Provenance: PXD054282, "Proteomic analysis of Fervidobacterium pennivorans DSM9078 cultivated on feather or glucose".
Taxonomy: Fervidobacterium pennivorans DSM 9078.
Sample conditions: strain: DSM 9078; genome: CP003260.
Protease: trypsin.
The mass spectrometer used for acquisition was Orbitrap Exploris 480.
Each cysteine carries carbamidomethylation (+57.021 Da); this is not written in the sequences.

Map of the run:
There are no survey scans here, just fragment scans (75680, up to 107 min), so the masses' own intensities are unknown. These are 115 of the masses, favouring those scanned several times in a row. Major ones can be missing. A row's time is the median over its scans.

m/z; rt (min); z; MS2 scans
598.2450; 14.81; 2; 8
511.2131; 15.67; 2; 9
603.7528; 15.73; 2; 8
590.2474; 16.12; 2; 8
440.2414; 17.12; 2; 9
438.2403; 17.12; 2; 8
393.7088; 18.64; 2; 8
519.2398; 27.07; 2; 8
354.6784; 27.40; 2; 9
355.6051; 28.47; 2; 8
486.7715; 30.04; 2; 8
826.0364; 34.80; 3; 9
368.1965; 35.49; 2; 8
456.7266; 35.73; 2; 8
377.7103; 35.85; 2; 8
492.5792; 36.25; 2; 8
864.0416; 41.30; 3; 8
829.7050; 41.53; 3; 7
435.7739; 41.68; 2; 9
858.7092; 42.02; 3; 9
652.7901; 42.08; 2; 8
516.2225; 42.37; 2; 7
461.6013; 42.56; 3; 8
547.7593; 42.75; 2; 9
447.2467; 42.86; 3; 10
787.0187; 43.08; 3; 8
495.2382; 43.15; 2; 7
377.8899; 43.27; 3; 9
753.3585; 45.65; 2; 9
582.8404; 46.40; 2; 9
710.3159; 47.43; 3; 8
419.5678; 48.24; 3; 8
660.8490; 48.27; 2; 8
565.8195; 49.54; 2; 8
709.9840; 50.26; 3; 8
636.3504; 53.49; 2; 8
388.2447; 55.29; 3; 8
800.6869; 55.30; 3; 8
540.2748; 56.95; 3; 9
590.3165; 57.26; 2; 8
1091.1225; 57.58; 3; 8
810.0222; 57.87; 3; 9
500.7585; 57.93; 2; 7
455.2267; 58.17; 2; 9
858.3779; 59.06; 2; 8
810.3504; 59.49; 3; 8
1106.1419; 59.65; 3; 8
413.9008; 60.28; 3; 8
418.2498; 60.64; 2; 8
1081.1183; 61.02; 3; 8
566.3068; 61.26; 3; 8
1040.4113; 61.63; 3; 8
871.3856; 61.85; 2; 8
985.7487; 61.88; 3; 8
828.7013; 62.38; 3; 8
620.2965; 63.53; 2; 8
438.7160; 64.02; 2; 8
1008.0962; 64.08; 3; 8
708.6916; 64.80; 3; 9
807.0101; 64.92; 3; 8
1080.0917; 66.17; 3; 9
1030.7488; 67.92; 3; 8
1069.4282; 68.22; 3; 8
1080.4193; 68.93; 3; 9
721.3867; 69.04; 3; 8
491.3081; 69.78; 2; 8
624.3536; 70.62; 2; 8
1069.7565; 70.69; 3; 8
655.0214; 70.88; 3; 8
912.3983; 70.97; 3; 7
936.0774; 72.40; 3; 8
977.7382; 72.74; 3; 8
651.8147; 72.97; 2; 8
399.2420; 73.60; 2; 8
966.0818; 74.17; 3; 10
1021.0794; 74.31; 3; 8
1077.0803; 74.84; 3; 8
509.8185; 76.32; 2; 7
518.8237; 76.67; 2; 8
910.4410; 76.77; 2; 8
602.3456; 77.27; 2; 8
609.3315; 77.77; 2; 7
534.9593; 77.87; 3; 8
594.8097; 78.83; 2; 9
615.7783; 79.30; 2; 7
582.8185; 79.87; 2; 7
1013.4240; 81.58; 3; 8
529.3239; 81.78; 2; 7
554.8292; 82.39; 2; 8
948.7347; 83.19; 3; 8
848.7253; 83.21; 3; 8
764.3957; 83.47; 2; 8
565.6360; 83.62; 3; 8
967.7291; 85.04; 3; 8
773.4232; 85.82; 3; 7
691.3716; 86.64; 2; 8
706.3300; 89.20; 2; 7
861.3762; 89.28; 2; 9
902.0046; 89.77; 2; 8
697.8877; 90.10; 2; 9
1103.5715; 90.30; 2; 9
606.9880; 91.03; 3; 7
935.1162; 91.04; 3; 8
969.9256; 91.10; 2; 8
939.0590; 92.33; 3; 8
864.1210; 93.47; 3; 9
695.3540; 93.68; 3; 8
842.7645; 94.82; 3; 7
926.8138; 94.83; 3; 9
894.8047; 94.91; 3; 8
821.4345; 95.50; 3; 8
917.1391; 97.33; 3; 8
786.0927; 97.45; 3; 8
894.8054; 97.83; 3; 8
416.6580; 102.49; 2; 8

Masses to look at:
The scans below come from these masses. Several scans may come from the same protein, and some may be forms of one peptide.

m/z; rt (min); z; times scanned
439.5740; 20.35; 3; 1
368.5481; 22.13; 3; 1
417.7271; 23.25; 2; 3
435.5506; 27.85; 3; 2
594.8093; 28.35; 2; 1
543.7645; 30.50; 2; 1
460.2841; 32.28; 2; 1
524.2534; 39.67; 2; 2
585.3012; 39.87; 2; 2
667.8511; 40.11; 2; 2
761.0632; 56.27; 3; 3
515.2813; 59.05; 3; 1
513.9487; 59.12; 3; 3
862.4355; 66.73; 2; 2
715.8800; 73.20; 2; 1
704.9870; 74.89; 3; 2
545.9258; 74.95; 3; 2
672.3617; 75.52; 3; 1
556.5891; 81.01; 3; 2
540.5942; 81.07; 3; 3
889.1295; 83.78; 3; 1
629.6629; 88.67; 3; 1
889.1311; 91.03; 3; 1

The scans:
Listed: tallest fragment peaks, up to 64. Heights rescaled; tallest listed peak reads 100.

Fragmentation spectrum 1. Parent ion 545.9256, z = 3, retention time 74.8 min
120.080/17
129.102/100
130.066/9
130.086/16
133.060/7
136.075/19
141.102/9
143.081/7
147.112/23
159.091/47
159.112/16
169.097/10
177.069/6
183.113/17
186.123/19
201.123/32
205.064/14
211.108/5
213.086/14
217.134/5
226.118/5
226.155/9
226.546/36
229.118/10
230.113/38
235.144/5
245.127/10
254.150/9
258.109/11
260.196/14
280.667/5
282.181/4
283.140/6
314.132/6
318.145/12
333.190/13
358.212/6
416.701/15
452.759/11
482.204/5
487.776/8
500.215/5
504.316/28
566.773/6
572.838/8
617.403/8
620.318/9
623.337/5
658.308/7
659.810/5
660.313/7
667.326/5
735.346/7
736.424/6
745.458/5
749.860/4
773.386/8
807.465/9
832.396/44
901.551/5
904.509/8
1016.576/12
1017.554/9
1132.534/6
Putative peptide: M(+15.99)GLWDGKPDTWWK
Confidence in the match: 99%
From: ABC-type dipeptide transport system, periplasmic component (Ferpe_2007, H9UEW1)
Explained peaks: y1-H2O = 129.102, y1-NH3 = 130.086, y1 = 147.112, immonium W = 159.091, a2 = 177.069, b2 = 205.064, b3-CH4SO = 254.150, internal PDT = 314.132, b3 = 318.145, y2 = 333.190, y6++ = 416.701, b9-NH3++ = 500.215, y9++ = 566.773, y4 = 620.318, y10++ = 659.810, y10++ M+1 = 660.313, y5 = 735.346, y6 = 832.396, y9 = 1132.534

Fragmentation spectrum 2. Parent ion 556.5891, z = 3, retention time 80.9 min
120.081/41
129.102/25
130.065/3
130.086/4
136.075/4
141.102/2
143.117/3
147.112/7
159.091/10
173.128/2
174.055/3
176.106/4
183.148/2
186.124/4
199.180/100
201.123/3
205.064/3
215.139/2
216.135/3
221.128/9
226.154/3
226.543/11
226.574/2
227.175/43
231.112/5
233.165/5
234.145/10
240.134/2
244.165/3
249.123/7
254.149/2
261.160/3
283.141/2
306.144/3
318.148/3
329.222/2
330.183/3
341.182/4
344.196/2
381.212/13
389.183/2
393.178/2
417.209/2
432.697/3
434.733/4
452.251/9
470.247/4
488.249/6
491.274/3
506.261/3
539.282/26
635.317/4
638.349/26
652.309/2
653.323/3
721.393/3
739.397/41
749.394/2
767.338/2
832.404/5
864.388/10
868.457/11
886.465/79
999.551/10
Putative peptide: M(+15.99)GLWDGKPDTW(+31.99)WK
Confidence in the match: 20%
Close rivals: M(+15.99)GLWDGKPDTWW(+31.99)K, 20%
From: ABC-type dipeptide transport system, periplasmic component (Ferpe_2007, H9UEW1), if the peptide is right
Explained peaks (first sequence): y1-H2O = 129.102, y1-NH3 = 130.086, y1 = 147.112, immonium W = 159.091, b2 = 205.064, b3-CH4SO = 254.149, b3 = 318.148, y6++ = 432.697, y4 = 652.309, y5 = 767.338, y6 = 864.388

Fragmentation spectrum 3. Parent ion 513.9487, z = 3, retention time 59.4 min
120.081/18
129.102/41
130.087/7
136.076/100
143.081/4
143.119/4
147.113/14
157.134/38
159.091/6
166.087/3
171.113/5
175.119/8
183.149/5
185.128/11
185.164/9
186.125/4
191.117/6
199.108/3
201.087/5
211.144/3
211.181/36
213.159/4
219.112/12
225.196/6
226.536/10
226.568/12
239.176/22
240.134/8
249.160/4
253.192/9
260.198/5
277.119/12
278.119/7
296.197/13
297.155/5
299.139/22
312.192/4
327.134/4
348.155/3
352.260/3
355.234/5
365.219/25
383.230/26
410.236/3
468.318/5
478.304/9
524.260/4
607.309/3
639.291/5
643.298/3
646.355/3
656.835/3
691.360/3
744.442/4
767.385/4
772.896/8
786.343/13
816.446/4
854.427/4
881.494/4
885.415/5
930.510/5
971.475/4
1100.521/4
Putative peptide: KVVLEGFKDYWR
Confidence in the match: 99%
From: ABC-type dipeptide transport system, periplasmic component (Ferpe_2007, H9UEW1)
Explained peaks: immonium F = 120.081, immonium Y = 136.076, immonium W = 159.091, y1 = 175.119, b2-NH3 = 211.144, y3 = 524.260, y9++ = 607.309, y4 = 639.291, y10++ = 656.835, y5 = 767.385, y7 = 971.475, y8 = 1100.521

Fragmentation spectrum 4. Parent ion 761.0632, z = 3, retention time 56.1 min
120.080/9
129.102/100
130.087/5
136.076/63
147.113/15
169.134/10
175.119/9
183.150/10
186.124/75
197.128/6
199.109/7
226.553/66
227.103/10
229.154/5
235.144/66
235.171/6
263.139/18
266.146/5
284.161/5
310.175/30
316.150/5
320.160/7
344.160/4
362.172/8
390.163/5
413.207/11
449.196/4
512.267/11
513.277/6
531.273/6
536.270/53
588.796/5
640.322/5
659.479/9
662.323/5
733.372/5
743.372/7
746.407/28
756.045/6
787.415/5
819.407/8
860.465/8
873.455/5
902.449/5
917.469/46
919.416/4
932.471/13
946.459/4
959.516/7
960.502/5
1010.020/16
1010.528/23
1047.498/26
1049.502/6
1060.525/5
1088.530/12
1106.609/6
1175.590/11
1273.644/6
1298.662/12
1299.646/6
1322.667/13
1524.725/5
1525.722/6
Putative peptide: YVGKPVSEVFKDGEPLPEYK
Confidence in the match: 99%
From: ABC-type dipeptide transport system, periplasmic component (Ferpe_2007, H9UEW1)
Explained peaks: immonium F = 120.080, y1-H2O = 129.102, y1-NH3 = 130.087, immonium Y = 136.076, y1 = 147.113, internal PV-CO = 169.134, internal GK = 186.124, internal PV = 197.128, internal EP-CO = 199.109, internal EP = 227.103, a2 = 235.144, b2 = 263.139, internal PVS = 284.161, y2 = 310.175, internal VSE = 316.150, b3 = 320.160, internal PEY = 390.163, y4 = 536.270, y6 = 746.407, y14++ = 819.407, b16++ = 873.455, y16++ = 917.469, y8 = 932.471, b9 = 959.516, y18++ = 1010.020, y18++ M+1 = 1010.528, y9 = 1047.498, y10 = 1175.590, y11 = 1322.667

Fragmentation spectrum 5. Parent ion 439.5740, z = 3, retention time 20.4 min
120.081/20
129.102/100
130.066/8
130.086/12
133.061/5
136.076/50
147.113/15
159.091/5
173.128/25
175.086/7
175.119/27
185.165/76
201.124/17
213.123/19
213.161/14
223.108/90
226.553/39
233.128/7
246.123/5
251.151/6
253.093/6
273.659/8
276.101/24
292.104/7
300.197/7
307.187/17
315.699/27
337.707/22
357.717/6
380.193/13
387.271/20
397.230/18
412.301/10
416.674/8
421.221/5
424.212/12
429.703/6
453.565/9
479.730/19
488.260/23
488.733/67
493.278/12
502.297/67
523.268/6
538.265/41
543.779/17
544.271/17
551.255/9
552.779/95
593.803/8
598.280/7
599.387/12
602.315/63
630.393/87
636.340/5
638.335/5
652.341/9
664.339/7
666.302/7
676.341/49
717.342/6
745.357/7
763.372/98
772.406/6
Putative peptide: LVEWDRTNRK
Confidence in the match: 90%
From: ABC-type dipeptide transport system, periplasmic component (Ferpe_2007, H9UEW1)
Explained peaks: y1-H2O = 129.102, y1-NH3 = 130.086, y1 = 147.113, immonium W = 159.091, a2 = 185.165, b2 = 213.161, y5++ = 337.707, y7++ = 488.260, y8-H2O++ = 543.779, y8-NH3++ = 544.271, y8++ = 552.779, y9-NH3++ = 593.803, y9++ = 602.315, y6-NH3 = 772.406

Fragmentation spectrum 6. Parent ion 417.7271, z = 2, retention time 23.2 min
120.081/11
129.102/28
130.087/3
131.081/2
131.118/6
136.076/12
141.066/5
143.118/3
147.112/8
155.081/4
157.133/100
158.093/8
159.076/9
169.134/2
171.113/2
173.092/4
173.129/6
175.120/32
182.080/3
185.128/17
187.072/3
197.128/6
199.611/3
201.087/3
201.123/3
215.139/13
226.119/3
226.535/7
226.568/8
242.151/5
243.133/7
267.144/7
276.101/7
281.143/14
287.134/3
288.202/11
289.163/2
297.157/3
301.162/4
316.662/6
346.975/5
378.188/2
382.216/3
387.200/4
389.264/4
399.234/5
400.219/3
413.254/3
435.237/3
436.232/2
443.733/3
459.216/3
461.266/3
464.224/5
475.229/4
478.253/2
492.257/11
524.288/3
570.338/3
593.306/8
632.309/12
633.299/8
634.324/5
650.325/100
Putative peptide: AIGTGPYR
Confidence in the match: 99%
From: ABC-type dipeptide transport system, periplasmic component (Ferpe_2007, H9UEW1)
Explained peaks: internal GT-CO = 131.081, immonium Y = 136.076, internal GT-H2O = 141.066, internal IG-CO = 143.118, internal GP = 155.081, a2 = 157.133, y1-NH3 = 158.093, internal GT = 159.076, internal IG = 171.113, y1 = 175.120, b2 = 185.128, b3 = 242.151, y5++ = 297.157, y6-H2O++ = 316.662, y7++ = 382.216, b5 = 400.219, y3 = 435.237, y4-NH3 = 475.229, y4 = 492.257, y5 = 593.306, y6-H2O = 632.309, y6-NH3 = 633.299, y6 = 650.325

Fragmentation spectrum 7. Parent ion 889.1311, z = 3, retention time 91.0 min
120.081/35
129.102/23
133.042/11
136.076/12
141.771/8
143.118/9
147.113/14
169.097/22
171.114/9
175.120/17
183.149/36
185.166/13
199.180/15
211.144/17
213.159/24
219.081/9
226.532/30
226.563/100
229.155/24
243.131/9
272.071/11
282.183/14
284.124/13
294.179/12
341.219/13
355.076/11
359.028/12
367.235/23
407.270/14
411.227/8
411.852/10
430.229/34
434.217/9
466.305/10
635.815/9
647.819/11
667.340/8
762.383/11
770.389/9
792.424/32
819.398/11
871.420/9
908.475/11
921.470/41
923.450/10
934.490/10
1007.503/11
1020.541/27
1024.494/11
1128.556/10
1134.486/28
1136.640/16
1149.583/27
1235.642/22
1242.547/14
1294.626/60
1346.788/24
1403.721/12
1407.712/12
Putative peptide: LVQM(+15.99)YKEVIDPAIEVEGDNVIFK
Confidence in the match: 99%
From: ABC-type dipeptide transport system, periplasmic component (Ferpe_2007, H9UEW1)
Explained peaks: immonium F = 120.081, y1-H2O = 129.102, immonium Y = 136.076, y1 = 147.113, a2 = 185.166, b2 = 213.159, internal PAI = 282.183, internal DPA = 284.124, y2 = 294.179, b3 = 341.219, y3 = 407.270, y12++ = 667.340, b6-NH3 = 762.383, y7 = 792.424, y8 = 921.470, b8 = 1007.503, y9 = 1020.541, y10 = 1149.583, b10 = 1235.642, b12 = 1403.721

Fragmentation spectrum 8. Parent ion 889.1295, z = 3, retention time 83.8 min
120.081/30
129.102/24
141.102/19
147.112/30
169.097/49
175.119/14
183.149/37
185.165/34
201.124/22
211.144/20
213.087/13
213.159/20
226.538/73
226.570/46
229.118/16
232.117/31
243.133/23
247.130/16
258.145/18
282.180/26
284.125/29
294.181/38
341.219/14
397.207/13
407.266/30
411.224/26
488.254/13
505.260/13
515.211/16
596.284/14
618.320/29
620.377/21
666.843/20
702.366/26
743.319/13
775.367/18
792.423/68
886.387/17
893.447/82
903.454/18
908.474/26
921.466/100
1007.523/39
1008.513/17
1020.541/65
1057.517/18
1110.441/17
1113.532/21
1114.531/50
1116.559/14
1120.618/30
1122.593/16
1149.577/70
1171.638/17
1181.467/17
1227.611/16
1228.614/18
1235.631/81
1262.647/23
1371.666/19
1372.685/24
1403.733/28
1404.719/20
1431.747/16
Same precursor as scan 7, but 7 min earlier. The peaks in common include that scan's b12, y1, y2, y3, y7, y8, y9 and y10.
Putative peptide: LVQM(+15.99)YKEVIDPAIEVEGDNVIFK
Confidence in the match: 99%
From: ABC-type dipeptide transport system, periplasmic component (Ferpe_2007, H9UEW1)
Explained peaks: immonium F = 120.081, y1-H2O = 129.102, internal PA-CO = 141.102, y1 = 147.112, internal PA = 169.097, a2 = 185.165, internal EV-CO = 201.124, internal DP = 213.087, b2 = 213.159, internal EV = 229.118, internal IE = 243.133, internal KE = 258.145, internal PAI = 282.180, internal DPA = 284.125, y2 = 294.181, b3 = 341.219, internal IDPA = 397.207, y3 = 407.266, internal PAIE = 411.224, b4 = 488.254, b10++ = 618.320, y5 = 620.377, b11++ = 666.843, b12++ = 702.366, y7 = 792.423, y8-H2O = 903.454, y8 = 921.466, b8 = 1007.523, y9 = 1020.541, y10 = 1149.577, b10-CH4SO = 1171.638, b10 = 1235.631, b12 = 1403.733

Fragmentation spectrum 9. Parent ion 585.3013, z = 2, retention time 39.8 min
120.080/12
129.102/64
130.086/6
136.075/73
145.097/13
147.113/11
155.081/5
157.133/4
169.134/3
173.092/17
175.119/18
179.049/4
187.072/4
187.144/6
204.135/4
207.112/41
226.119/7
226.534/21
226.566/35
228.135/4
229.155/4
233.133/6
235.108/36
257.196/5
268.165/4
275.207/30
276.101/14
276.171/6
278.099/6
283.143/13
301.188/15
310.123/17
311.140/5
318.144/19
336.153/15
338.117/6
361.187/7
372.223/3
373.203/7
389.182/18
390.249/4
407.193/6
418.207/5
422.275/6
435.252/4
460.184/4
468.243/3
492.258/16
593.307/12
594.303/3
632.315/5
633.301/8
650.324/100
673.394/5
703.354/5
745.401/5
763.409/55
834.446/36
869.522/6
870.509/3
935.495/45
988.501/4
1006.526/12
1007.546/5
Against scan 6, this peptide measures about 335.15 Da heavier. Recurring here: that scan's y1, y4, y5 and y6.
Putative peptide: YATAIGTGPYR
Confidence in the match: 99%
From: ABC-type dipeptide transport system, periplasmic component (Ferpe_2007, H9UEW1)
Explained peaks: immonium Y = 136.075, internal AT-CO = 145.097, internal GP = 155.081, internal AT = 173.092, y1 = 175.119, a2 = 207.112, b2 = 235.108, b3-H2O = 318.144, b3 = 336.153, y7-H2O++ = 373.203, b4-H2O = 389.182, b4 = 407.193, y3-NH3 = 418.207, y9++ = 468.243, y4 = 492.258, y5 = 593.307, y6-H2O = 632.315, y6-NH3 = 633.301, y6 = 650.324, y7-H2O = 745.401, y7 = 763.409, y8 = 834.446, y9 = 935.495, y10 = 1006.526

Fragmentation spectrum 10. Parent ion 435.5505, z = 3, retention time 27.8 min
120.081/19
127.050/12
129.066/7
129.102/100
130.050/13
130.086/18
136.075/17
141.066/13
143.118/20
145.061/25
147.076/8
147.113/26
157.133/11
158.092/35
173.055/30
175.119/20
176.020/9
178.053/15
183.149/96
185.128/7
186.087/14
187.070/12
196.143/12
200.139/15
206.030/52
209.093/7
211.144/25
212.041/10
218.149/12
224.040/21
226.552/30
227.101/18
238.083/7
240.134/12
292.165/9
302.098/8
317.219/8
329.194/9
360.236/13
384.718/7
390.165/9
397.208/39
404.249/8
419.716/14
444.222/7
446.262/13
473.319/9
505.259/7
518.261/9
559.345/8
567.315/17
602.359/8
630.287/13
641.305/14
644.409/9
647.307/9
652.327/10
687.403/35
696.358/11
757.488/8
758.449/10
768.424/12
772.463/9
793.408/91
Putative peptide: DGEPLPEYKEK
Confidence in the match: 99%
From: ABC-type dipeptide transport system, periplasmic component (Ferpe_2007, H9UEW1)
Explained peaks: y1-H2O = 129.102, y1-NH3 = 130.086, immonium Y = 136.075, a2 = 145.061, y1 = 147.113, b2 = 173.055, b3 = 302.098, internal PEY = 390.165, y6++ = 397.208, y3 = 404.249, internal PEYK = 518.261, y4 = 567.315, internal PEYKE = 647.307, y5 = 696.358, y6 = 793.408
Apparently also in the isolation window: SSDKLGLELGKR (3+), giving y1 = 175.119, y3 = 360.236, y4 = 473.319, y5 = 602.359, y7 = 772.463

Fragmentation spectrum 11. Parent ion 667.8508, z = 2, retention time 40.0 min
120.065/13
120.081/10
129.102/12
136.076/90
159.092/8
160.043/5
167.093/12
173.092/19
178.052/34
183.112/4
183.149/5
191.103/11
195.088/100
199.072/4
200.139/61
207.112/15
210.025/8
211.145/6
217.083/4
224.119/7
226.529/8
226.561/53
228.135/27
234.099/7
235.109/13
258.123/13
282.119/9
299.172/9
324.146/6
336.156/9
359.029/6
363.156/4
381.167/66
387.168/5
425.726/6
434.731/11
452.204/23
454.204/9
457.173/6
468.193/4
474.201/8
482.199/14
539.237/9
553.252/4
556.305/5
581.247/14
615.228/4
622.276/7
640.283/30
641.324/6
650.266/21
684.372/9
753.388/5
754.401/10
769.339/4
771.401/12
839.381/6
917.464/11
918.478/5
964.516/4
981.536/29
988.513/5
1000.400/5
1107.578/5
Putative peptide: NIAKEQSPLYAT
Confidence in the match: 99%
From: ABC-type dipeptide transport system, periplasmic component (Ferpe_2007, H9UEW1)
Explained peaks: y1 = 120.065, immonium Y = 136.076, y2-H2O = 173.092, y2 = 191.103, a2 = 200.139, b2 = 228.135, b3 = 299.172, y3-H2O = 336.156, b8-H2O++ = 425.726, b8++ = 434.731, b5 = 556.305, b6 = 684.372, b7-H2O = 753.388, b7 = 771.401, b9-NH3 = 964.516, b9 = 981.536, y10 = 1107.578

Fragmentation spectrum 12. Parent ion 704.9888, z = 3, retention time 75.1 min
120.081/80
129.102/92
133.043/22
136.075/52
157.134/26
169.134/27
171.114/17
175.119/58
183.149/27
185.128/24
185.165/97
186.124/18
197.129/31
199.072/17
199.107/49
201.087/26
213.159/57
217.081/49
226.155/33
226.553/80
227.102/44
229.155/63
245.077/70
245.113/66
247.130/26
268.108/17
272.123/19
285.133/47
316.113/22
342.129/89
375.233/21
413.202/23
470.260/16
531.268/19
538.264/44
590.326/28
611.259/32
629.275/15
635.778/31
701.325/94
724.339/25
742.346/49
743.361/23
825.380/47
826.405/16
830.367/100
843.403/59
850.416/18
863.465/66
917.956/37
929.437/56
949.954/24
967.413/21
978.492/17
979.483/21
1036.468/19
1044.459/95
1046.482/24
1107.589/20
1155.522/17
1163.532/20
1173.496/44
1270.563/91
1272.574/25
Putative peptide: FHN(+0.98)GATLTPEDVEYSFER
Confidence in the match: 90%
From: ABC-type dipeptide transport system, periplasmic component (Ferpe_2007, H9UEW1)
Explained peaks: immonium F = 120.081, immonium Y = 136.075, internal TP-CO = 171.114, y1 = 175.119, internal TP = 199.107, internal ED-CO = 217.081, internal PE = 227.102, internal ED = 245.077, b2 = 285.133, internal PED = 342.129, b8-H2O++ = 413.202, y4 = 538.264, b6-H2O = 611.259, b6 = 629.275, y10++ = 635.778, y5 = 701.325, b7-H2O = 724.339, b7 = 742.346, b8-H2O = 825.380, y6 = 830.367, b8 = 843.403, y7 = 929.437, y8 = 1044.459, y9 = 1173.496, y10 = 1270.563

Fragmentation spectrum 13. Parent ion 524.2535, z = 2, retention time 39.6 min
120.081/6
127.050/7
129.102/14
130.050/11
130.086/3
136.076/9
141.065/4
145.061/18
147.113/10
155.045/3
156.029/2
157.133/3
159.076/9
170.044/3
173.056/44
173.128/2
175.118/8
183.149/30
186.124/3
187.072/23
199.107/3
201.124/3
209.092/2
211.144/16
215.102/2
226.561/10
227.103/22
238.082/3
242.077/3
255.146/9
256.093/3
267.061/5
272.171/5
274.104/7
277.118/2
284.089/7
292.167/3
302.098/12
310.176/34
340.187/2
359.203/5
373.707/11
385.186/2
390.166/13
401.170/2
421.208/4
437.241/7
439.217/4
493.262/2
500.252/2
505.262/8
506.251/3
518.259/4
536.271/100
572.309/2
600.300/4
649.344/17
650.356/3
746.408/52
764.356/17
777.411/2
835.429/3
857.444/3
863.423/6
Compared with scan 10, the neutral mass is about 257.14 Da lighter. Shared peaks include that scan's b2, b3 and y1. Moved by the same mass: that scan's y4 to 310.176 (y2 here), y5 to 439.217 (y3 here), y6 to 536.271 (y4 here).
Putative peptide: DGEPLPEYK
Confidence in the match: 99%
From: ABC-type dipeptide transport system, periplasmic component (Ferpe_2007, H9UEW1)
Explained peaks: y1-H2O = 129.102, y1-NH3 = 130.086, immonium Y = 136.076, a2 = 145.061, y1 = 147.113, b2-H2O = 155.045, internal GE-CO = 159.076, b2 = 173.056, internal PL-CO = 183.149, internal GE = 187.072, internal EP-CO = 199.107, internal EP-H2O = 209.092, internal PL = 211.144, internal EP = 227.103, a3 = 274.104, b3-H2O = 284.089, y2-H2O = 292.167, b3 = 302.098, y2 = 310.176, internal EPL = 340.187, y6++ = 373.707, internal PEY = 390.166, y3-H2O = 421.208, internal EPLP = 437.241, y3 = 439.217, y4-H2O = 518.259, y4 = 536.271, internal PLPEY = 600.300, y6 = 746.408, y7-H2O = 857.444

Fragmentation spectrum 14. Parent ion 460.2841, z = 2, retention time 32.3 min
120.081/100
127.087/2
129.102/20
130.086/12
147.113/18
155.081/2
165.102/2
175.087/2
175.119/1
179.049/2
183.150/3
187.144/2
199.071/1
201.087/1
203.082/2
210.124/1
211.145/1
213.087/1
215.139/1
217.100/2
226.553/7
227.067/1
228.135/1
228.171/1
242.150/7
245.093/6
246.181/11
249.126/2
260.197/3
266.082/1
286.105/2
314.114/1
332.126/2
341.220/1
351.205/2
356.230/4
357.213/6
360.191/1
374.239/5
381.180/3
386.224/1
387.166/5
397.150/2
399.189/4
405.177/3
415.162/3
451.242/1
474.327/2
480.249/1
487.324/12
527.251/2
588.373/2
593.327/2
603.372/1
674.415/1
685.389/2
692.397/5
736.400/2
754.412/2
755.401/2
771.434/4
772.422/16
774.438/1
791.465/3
Compared with scan 3, this peptide measures about 620.27 Da lighter. Moved by the same mass: that scan's y5 to 147.113 (y1 here), y7 to 351.205 (y3 here), y8 to 480.249 (y4 here).
Putative peptide: KVVLEGFK
Confidence in the match: 99%
From: ABC-type dipeptide transport system, periplasmic component (Ferpe_2007, H9UEW1)
Explained peaks: immonium F = 120.081, y1-H2O = 129.102, y1-NH3 = 130.086, y1 = 147.113, b2-NH3 = 211.145, b2 = 228.171, y3 = 351.205, y4 = 480.249, y5 = 593.327, y6 = 692.397, y7-NH3 = 774.438, y7 = 791.465

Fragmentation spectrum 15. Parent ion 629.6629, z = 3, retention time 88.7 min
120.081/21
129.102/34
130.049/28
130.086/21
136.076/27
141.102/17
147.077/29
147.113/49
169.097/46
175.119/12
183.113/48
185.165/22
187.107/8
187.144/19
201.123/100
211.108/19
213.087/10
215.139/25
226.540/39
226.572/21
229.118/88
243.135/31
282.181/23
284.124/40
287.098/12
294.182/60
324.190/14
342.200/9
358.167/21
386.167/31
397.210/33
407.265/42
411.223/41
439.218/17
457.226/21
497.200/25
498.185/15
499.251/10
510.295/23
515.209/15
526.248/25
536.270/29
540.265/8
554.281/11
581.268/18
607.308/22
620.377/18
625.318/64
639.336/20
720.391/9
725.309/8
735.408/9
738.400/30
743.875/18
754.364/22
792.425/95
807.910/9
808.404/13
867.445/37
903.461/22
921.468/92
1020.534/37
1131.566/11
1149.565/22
Relative to scan 8, this peptide measures about 778.40 Da lighter. The peaks in common include scan 8's y1, y2, y3, y5, y7, y8 and y9. Moved by the same mass: that scan's b8 to 229.118 (b2 here), b10 to 457.226 (b4 here), b12 to 625.318 (b6 here).
Putative peptide: EVIDPAIEVEGDNVIFK
Confidence in the match: 99%
From: ABC-type dipeptide transport system, periplasmic component (Ferpe_2007, H9UEW1)
Explained peaks: immonium F = 120.081, y1-H2O = 129.102, y1-NH3 = 130.086, internal PA-CO = 141.102, y1 = 147.113, internal PA = 169.097, a2 = 201.123, b2-H2O = 211.108, internal DP = 213.087, internal IE-CO = 215.139, b2 = 229.118, internal IE = 243.135, internal PAI = 282.181, internal DPA = 284.124, internal GDN = 287.098, y2 = 294.182, b3-H2O = 324.190, b3 = 342.200, internal GDNV = 386.167, internal IDPA = 397.210, y3 = 407.265, internal PAIE = 411.223, b4-H2O = 439.218, b4 = 457.226, internal PAIEV = 510.295, b5-H2O = 536.270, b5 = 554.281, b6-H2O = 607.308, y5 = 620.377, b6 = 625.318, internal PAIEVE = 639.336, b7-H2O = 720.391, y6 = 735.408, b7 = 738.400, y7 = 792.425, b8 = 867.445, y8-H2O = 903.461, y8 = 921.468, y9 = 1020.534, y10-H2O = 1131.566

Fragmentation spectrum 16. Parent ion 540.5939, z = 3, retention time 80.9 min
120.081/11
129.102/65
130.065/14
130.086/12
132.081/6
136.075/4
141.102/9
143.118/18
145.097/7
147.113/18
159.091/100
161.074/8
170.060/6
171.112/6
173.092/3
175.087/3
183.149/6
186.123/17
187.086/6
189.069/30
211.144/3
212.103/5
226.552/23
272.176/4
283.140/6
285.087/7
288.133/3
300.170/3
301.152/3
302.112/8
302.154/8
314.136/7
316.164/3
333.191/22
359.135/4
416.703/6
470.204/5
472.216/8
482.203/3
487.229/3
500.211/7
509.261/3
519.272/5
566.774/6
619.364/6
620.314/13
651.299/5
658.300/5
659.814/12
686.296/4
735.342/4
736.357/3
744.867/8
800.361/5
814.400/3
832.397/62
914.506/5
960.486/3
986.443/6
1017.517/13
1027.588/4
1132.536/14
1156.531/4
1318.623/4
Against scan 1, this peptide measures about 16.00 Da lighter. Recurring here: scan 1's y2, y4, y5, y6, y6++, y9, y9++ and y10++. Moved by the same mass: scan 1's b2 to 189.069, b3 to 302.154.
Putative peptide: MGLWDGKPDTWWK
Confidence in the match: 99%
From: ABC-type dipeptide transport system, periplasmic component (Ferpe_2007, H9UEW1)
Explained peaks: y1-H2O = 129.102, y1-NH3 = 130.086, internal GL-CO = 143.118, y1 = 147.113, immonium W = 159.091, a2 = 161.074, internal GL = 171.112, internal GK = 186.123, b2 = 189.069, internal LW-CO = 272.176, internal TW = 288.133, internal LW = 300.170, internal DGK = 301.152, internal WD = 302.112, b3 = 302.154, internal PDT = 314.136, y2-NH3 = 316.164, y2 = 333.191, internal WDG = 359.135, y6++ = 416.703, internal GLWD = 472.216, internal WDGK = 487.229, internal PDTW = 500.211, y8++ = 509.261, y3 = 519.272, y9++ = 566.774, y4 = 620.314, y10-NH3++ = 651.299, y10++ = 659.814, internal PDTWW = 686.296, y5 = 735.342, y12-NH3++ = 736.357, y12++ = 744.867, y6 = 832.397, y7 = 960.486, y8 = 1017.517, y9 = 1132.536, y10 = 1318.623

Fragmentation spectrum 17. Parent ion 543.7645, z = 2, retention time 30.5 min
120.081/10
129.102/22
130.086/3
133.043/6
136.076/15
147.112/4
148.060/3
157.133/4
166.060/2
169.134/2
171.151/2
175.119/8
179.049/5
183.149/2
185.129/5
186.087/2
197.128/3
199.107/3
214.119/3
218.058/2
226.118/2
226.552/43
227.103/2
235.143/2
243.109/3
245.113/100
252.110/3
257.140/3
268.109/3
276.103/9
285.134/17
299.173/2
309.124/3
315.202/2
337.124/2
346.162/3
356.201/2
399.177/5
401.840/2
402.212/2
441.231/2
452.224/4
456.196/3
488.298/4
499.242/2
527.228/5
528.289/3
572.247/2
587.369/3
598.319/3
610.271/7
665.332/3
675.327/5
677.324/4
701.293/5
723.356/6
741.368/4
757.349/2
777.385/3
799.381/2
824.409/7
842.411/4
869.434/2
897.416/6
Putative peptide: FHNGATLTPE
Confidence in the match: 99%
From: ABC-type dipeptide transport system, periplasmic component (Ferpe_2007, H9UEW1)
Explained peaks: immonium F = 120.081, y1 = 148.060, internal TP = 199.107, y2-H2O = 227.103, internal NGA = 243.109, y2 = 245.113, internal HN = 252.110, a2 = 257.140, b2 = 285.134, y3 = 346.162, b3 = 399.177, y4-H2O = 441.231, b4 = 456.196, a5 = 499.242, b5 = 527.228, b6-H2O = 610.271, b7-H2O = 723.356, b7 = 741.368, b8-H2O = 824.409, b8 = 842.411

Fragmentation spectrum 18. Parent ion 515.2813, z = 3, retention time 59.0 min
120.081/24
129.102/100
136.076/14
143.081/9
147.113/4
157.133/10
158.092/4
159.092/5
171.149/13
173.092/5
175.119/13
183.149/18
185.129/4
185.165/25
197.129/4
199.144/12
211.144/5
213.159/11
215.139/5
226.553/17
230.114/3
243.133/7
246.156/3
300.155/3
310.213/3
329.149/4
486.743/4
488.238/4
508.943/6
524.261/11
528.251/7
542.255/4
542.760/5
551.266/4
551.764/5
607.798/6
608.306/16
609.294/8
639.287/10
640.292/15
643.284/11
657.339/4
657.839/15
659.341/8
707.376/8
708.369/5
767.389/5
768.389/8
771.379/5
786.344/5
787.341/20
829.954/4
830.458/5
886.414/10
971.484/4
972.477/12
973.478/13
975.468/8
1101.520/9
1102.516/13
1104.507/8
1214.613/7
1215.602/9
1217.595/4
Relative to scan 3, the neutral mass is about 4.00 Da heavier. Recurring here: scan 3's y1. Shifted by that mass: scan 3's y3 to 528.251, y4 to 643.284, y5 to 771.379, y7 to 975.468, y8 to 1104.507.
Putative peptide: KVVLEGFKDYW(+3.99)R
Confidence in the match: 80%
From: ABC-type dipeptide transport system, periplasmic component (Ferpe_2007, H9UEW1), if the peptide is right
Explained peaks: immonium F = 120.081, immonium Y = 136.076, y1-NH3 = 158.092, immonium W = 159.092, y1 = 175.119, b2-NH3 = 211.144, internal LEG = 300.155, b3-NH3 = 310.213, y7++ = 488.238, y3 = 528.251, y9++ = 609.294, y4 = 643.284, y11++ = 708.369, y5 = 771.379, y7 = 975.468, y8 = 1104.507, y9 = 1217.595

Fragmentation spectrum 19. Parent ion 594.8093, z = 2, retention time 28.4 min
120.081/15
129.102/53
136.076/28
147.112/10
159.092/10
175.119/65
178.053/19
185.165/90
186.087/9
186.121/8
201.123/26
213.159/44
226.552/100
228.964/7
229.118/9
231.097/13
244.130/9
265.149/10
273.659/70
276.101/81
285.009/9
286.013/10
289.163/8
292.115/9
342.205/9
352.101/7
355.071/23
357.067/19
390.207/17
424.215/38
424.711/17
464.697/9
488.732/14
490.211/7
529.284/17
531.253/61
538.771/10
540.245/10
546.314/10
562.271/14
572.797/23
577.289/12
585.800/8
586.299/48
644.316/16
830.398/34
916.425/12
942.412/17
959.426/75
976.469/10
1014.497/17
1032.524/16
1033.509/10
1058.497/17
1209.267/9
Against scan 5, this peptide measures about 128.10 Da lighter. Recurring here: scan 5's b2. Shifted by that mass, divided by the ion's charge: that scan's y5++ to 273.659 (y4++ here), y7++ to 424.215 (y6++ here), y8++ to 488.732 (y7++ here).
Putative peptide: LVEWDRTNR
Confidence in the match: 90%
From: ABC-type dipeptide transport system, periplasmic component (Ferpe_2007, H9UEW1)
Explained peaks: immonium W = 159.092, y1 = 175.119, a2 = 185.165, internal VE-CO = 201.123, b2 = 213.159, internal VE = 229.118, y4-NH3++ = 265.149, y4++ = 273.659, y2 = 289.163, b3 = 342.205, y3 = 390.207, y6++ = 424.215, y7++ = 488.732, y4-NH3 = 529.284, y4 = 546.314, parent-H2O++ = 585.800, parent-NH3++ = 586.299, y5-NH3 = 644.316, y6-NH3 = 830.398, y7-NH3 = 959.426, y7 = 976.469, b8 = 1014.497, y8-NH3 = 1058.497

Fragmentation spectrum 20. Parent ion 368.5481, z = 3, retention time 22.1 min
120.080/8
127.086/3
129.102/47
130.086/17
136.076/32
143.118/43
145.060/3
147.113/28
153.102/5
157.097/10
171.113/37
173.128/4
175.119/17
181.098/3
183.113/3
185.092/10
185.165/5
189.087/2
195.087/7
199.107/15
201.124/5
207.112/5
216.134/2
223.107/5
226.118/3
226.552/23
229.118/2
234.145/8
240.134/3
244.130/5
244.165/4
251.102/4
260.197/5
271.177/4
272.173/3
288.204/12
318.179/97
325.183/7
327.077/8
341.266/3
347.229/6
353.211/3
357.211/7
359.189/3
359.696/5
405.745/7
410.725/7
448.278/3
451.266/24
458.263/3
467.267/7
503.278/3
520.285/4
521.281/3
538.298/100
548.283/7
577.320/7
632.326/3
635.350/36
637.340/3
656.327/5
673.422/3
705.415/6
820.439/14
Putative peptide: AVLDKETSIK
Confidence in the match: 99%
From: ABC-type dipeptide transport system, periplasmic component (Ferpe_2007, H9UEW1)
Explained peaks: y1-H2O = 129.102, y1-NH3 = 130.086, a2 = 143.118, y1 = 147.113, b2-H2O = 153.102, b2 = 171.113, y2 = 260.197, y3 = 347.229, y6++ = 353.211, internal LDK = 357.211, y7++ = 410.725, y4 = 448.278, y8-H2O++ = 458.263, y8++ = 467.267, y5 = 577.320, y6 = 705.415, y7 = 820.439

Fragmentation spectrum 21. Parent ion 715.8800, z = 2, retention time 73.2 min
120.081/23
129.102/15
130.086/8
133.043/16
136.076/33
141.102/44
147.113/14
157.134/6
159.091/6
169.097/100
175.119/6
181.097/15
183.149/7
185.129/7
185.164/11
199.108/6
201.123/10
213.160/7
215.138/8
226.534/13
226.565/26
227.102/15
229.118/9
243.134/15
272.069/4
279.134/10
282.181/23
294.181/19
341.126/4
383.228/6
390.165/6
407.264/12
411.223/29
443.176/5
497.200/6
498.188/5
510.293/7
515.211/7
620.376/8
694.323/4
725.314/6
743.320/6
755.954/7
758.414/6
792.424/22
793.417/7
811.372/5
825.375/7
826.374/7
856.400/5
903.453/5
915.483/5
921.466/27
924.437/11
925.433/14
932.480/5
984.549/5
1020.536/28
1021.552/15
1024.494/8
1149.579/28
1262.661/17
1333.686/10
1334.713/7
Against scan 15, the neutral mass is about 456.22 Da lighter. The peaks in common include that scan's y1, y2, y3, y5, y7, y8 and y9. Shifted by that mass: that scan's b6 to 169.097 (b2 here), b7 to 282.181 (b3 here), b8 to 411.223 (b4 here).
Putative peptide: PAIEVEGDNVIFK
Confidence in the match: 99%
From: ABC-type dipeptide transport system, periplasmic component (Ferpe_2007, H9UEW1)
Explained peaks: immonium F = 120.081, y1-H2O = 129.102, y1-NH3 = 130.086, a2 = 141.102, y1 = 147.113, internal AI-CO = 157.134, b2 = 169.097, internal AI = 185.129, internal VI-CO = 185.164, internal EV-CO = 201.123, internal VI = 213.160, internal IE-CO = 215.138, internal EV = 229.118, internal IE = 243.134, b3 = 282.181, y2 = 294.181, a4 = 383.228, y3 = 407.264, b4 = 411.223, b5 = 510.293, y5 = 620.376, y7 = 792.424, y8-H2O = 903.453, y8 = 921.466, b9 = 925.433, y9 = 1020.536, b10 = 1024.494, y10 = 1149.579, y11 = 1262.661

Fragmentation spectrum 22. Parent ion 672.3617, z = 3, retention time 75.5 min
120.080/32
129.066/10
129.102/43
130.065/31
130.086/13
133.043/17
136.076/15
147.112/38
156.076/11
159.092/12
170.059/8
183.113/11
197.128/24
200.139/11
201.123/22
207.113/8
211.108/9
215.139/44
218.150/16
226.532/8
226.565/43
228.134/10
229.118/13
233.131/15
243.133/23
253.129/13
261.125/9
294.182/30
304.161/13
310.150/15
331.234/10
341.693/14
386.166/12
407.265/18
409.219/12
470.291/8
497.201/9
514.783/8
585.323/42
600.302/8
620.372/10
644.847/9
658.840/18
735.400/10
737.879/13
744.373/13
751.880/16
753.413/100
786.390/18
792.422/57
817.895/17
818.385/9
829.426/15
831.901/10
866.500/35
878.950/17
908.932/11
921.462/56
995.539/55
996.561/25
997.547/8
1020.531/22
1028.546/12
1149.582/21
Relative to scan 15, this peptide measures about 128.10 Da heavier. Recurring here: scan 15's y1, y2, y3, y5, y6, y7, y8 and y9. Shifted by that mass: that scan's b3 to 470.291 (b4 here), b4 to 585.323 (b5 here), b6 to 753.413 (b7 here), b7 to 866.500 (b8 here), b8 to 995.539 (b9 here).
Putative peptide: KEVIDPAIEVEGDNVIFK
Confidence in the match: 99%
From: ABC-type dipeptide transport system, periplasmic component (Ferpe_2007, H9UEW1)
Explained peaks: immonium F = 120.080, y1-H2O = 129.102, y1-NH3 = 130.086, y1 = 147.112, internal EV-CO = 201.123, internal EV-H2O = 211.108, internal IE-CO = 215.139, internal EV = 229.118, internal IE = 243.133, y2 = 294.182, b6++ = 341.693, internal GDNV = 386.166, y3 = 407.265, b4 = 470.291, b5 = 585.323, y5 = 620.372, y12-NH3++ = 658.840, y6 = 735.400, b7 = 753.413, y7 = 792.422, b8 = 866.500, y8 = 921.462, b9 = 995.539, y9 = 1020.531, y10 = 1149.582

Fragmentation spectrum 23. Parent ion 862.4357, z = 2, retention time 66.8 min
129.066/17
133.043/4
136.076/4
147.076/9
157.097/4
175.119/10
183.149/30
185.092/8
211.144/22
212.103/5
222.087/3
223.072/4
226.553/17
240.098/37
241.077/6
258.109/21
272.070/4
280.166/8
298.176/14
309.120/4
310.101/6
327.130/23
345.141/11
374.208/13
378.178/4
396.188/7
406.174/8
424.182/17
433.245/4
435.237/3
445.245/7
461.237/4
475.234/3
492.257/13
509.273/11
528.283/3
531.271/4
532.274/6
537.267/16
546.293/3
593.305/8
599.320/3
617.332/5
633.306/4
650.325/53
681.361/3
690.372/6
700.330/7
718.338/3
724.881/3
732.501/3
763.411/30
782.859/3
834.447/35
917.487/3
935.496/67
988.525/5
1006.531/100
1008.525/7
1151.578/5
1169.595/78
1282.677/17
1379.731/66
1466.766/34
Relative to scan 9, this peptide measures about 554.27 Da heavier. Shared peaks include that scan's y1, y4, y5, y6, y7, y8, y9 and y10.
Putative peptide: EQSPLYATAIGTGPYR
Confidence in the match: 99%
From: ABC-type dipeptide transport system, periplasmic component (Ferpe_2007, H9UEW1)
Explained peaks: immonium Y = 136.076, internal SP-CO = 157.097, y1 = 175.119, internal PL-CO = 183.149, internal SP = 185.092, internal PL = 211.144, b2-H2O = 240.098, b2 = 258.109, internal SPL-H2O = 280.166, internal SPL = 298.176, b3-H2O = 327.130, b3 = 345.141, internal PLY = 374.208, b4-H2O = 424.182, y3 = 435.237, internal PLYA = 445.245, internal SPLY = 461.237, y4-NH3 = 475.234, y4 = 492.257, b5-H2O = 537.267, internal PLYAT = 546.293, y5 = 593.305, internal PLYATA = 617.332, y6-NH3 = 633.306, y6 = 650.325, y13-H2O++ = 681.361, y13++ = 690.372, b6-H2O = 700.330, b6 = 718.338, y14-H2O++ = 724.881, y7 = 763.411, y8 = 834.447, y9-H2O = 917.487, y9 = 935.496, y10-H2O = 988.525, y10 = 1006.531, y11-H2O = 1151.578, y11 = 1169.595, y12 = 1282.677, y13 = 1379.731, y14 = 1466.766

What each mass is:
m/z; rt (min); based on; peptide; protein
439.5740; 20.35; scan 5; LVEWDRTNRK; ABC-type dipeptide transport system, periplasmic component (H9UEW1)
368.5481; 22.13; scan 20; AVLDKETSIK; ABC-type dipeptide transport system, periplasmic component (H9UEW1)
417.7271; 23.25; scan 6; AIGTGPYR; ABC-type dipeptide transport system, periplasmic component (H9UEW1)
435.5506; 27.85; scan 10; DGEPLPEYKEK; ABC-type dipeptide transport system, periplasmic component (H9UEW1)
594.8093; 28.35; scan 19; LVEWDRTNR; ABC-type dipeptide transport system, periplasmic component (H9UEW1)
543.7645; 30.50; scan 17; FHNGATLTPE; ABC-type dipeptide transport system, periplasmic component (H9UEW1)
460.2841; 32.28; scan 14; KVVLEGFK; ABC-type dipeptide transport system, periplasmic component (H9UEW1)
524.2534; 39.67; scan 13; DGEPLPEYK; ABC-type dipeptide transport system, periplasmic component (H9UEW1)
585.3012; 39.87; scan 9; YATAIGTGPYR; ABC-type dipeptide transport system, periplasmic component (H9UEW1)
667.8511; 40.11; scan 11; NIAKEQSPLYAT; ABC-type dipeptide transport system, periplasmic component (H9UEW1)
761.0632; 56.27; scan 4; YVGKPVSEVFKDGEPLPEYK; ABC-type dipeptide transport system, periplasmic component (H9UEW1)
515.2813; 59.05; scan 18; KVVLEGFKDYW(+3.99)R (uncertain); ABC-type dipeptide transport system, periplasmic component (H9UEW1), if the peptide is right
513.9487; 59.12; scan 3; KVVLEGFKDYWR; ABC-type dipeptide transport system, periplasmic component (H9UEW1)
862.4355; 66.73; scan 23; EQSPLYATAIGTGPYR; ABC-type dipeptide transport system, periplasmic component (H9UEW1)
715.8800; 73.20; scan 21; PAIEVEGDNVIFK; ABC-type dipeptide transport system, periplasmic component (H9UEW1)
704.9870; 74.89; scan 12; FHN(+0.98)GATLTPEDVEYSFER; ABC-type dipeptide transport system, periplasmic component (H9UEW1)
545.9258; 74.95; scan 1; M(+15.99)GLWDGKPDTWWK; ABC-type dipeptide transport system, periplasmic component (H9UEW1)
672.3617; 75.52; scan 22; KEVIDPAIEVEGDNVIFK; ABC-type dipeptide transport system, periplasmic component (H9UEW1)
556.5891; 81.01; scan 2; M(+15.99)GLWDGKPDTW(+31.99)WK (only a guess); ABC-type dipeptide transport system, periplasmic component (H9UEW1), if the peptide is right
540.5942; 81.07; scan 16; MGLWDGKPDTWWK; ABC-type dipeptide transport system, periplasmic component (H9UEW1)
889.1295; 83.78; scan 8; LVQM(+15.99)YKEVIDPAIEVEGDNVIFK; ABC-type dipeptide transport system, periplasmic component (H9UEW1)
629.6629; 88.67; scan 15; EVIDPAIEVEGDNVIFK; ABC-type dipeptide transport system, periplasmic component (H9UEW1)
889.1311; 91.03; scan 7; LVQM(+15.99)YKEVIDPAIEVEGDNVIFK; ABC-type dipeptide transport system, periplasmic component (H9UEW1)

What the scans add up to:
- Scans 1, 3, 4, 5, 6, 7, 8, 9, 10, 11, 12, 13, 14, 15, 16, 17, 19, 20, 21, 22 and 23: 19 peptides of ABC-type dipeptide transport system, periplasmic component (Ferpe_2007, H9UEW1). These scans cover residues 102-119, 150-194, 214-236 and 239-279 of its 615 residues. Scans 2 and 18 may belong here too.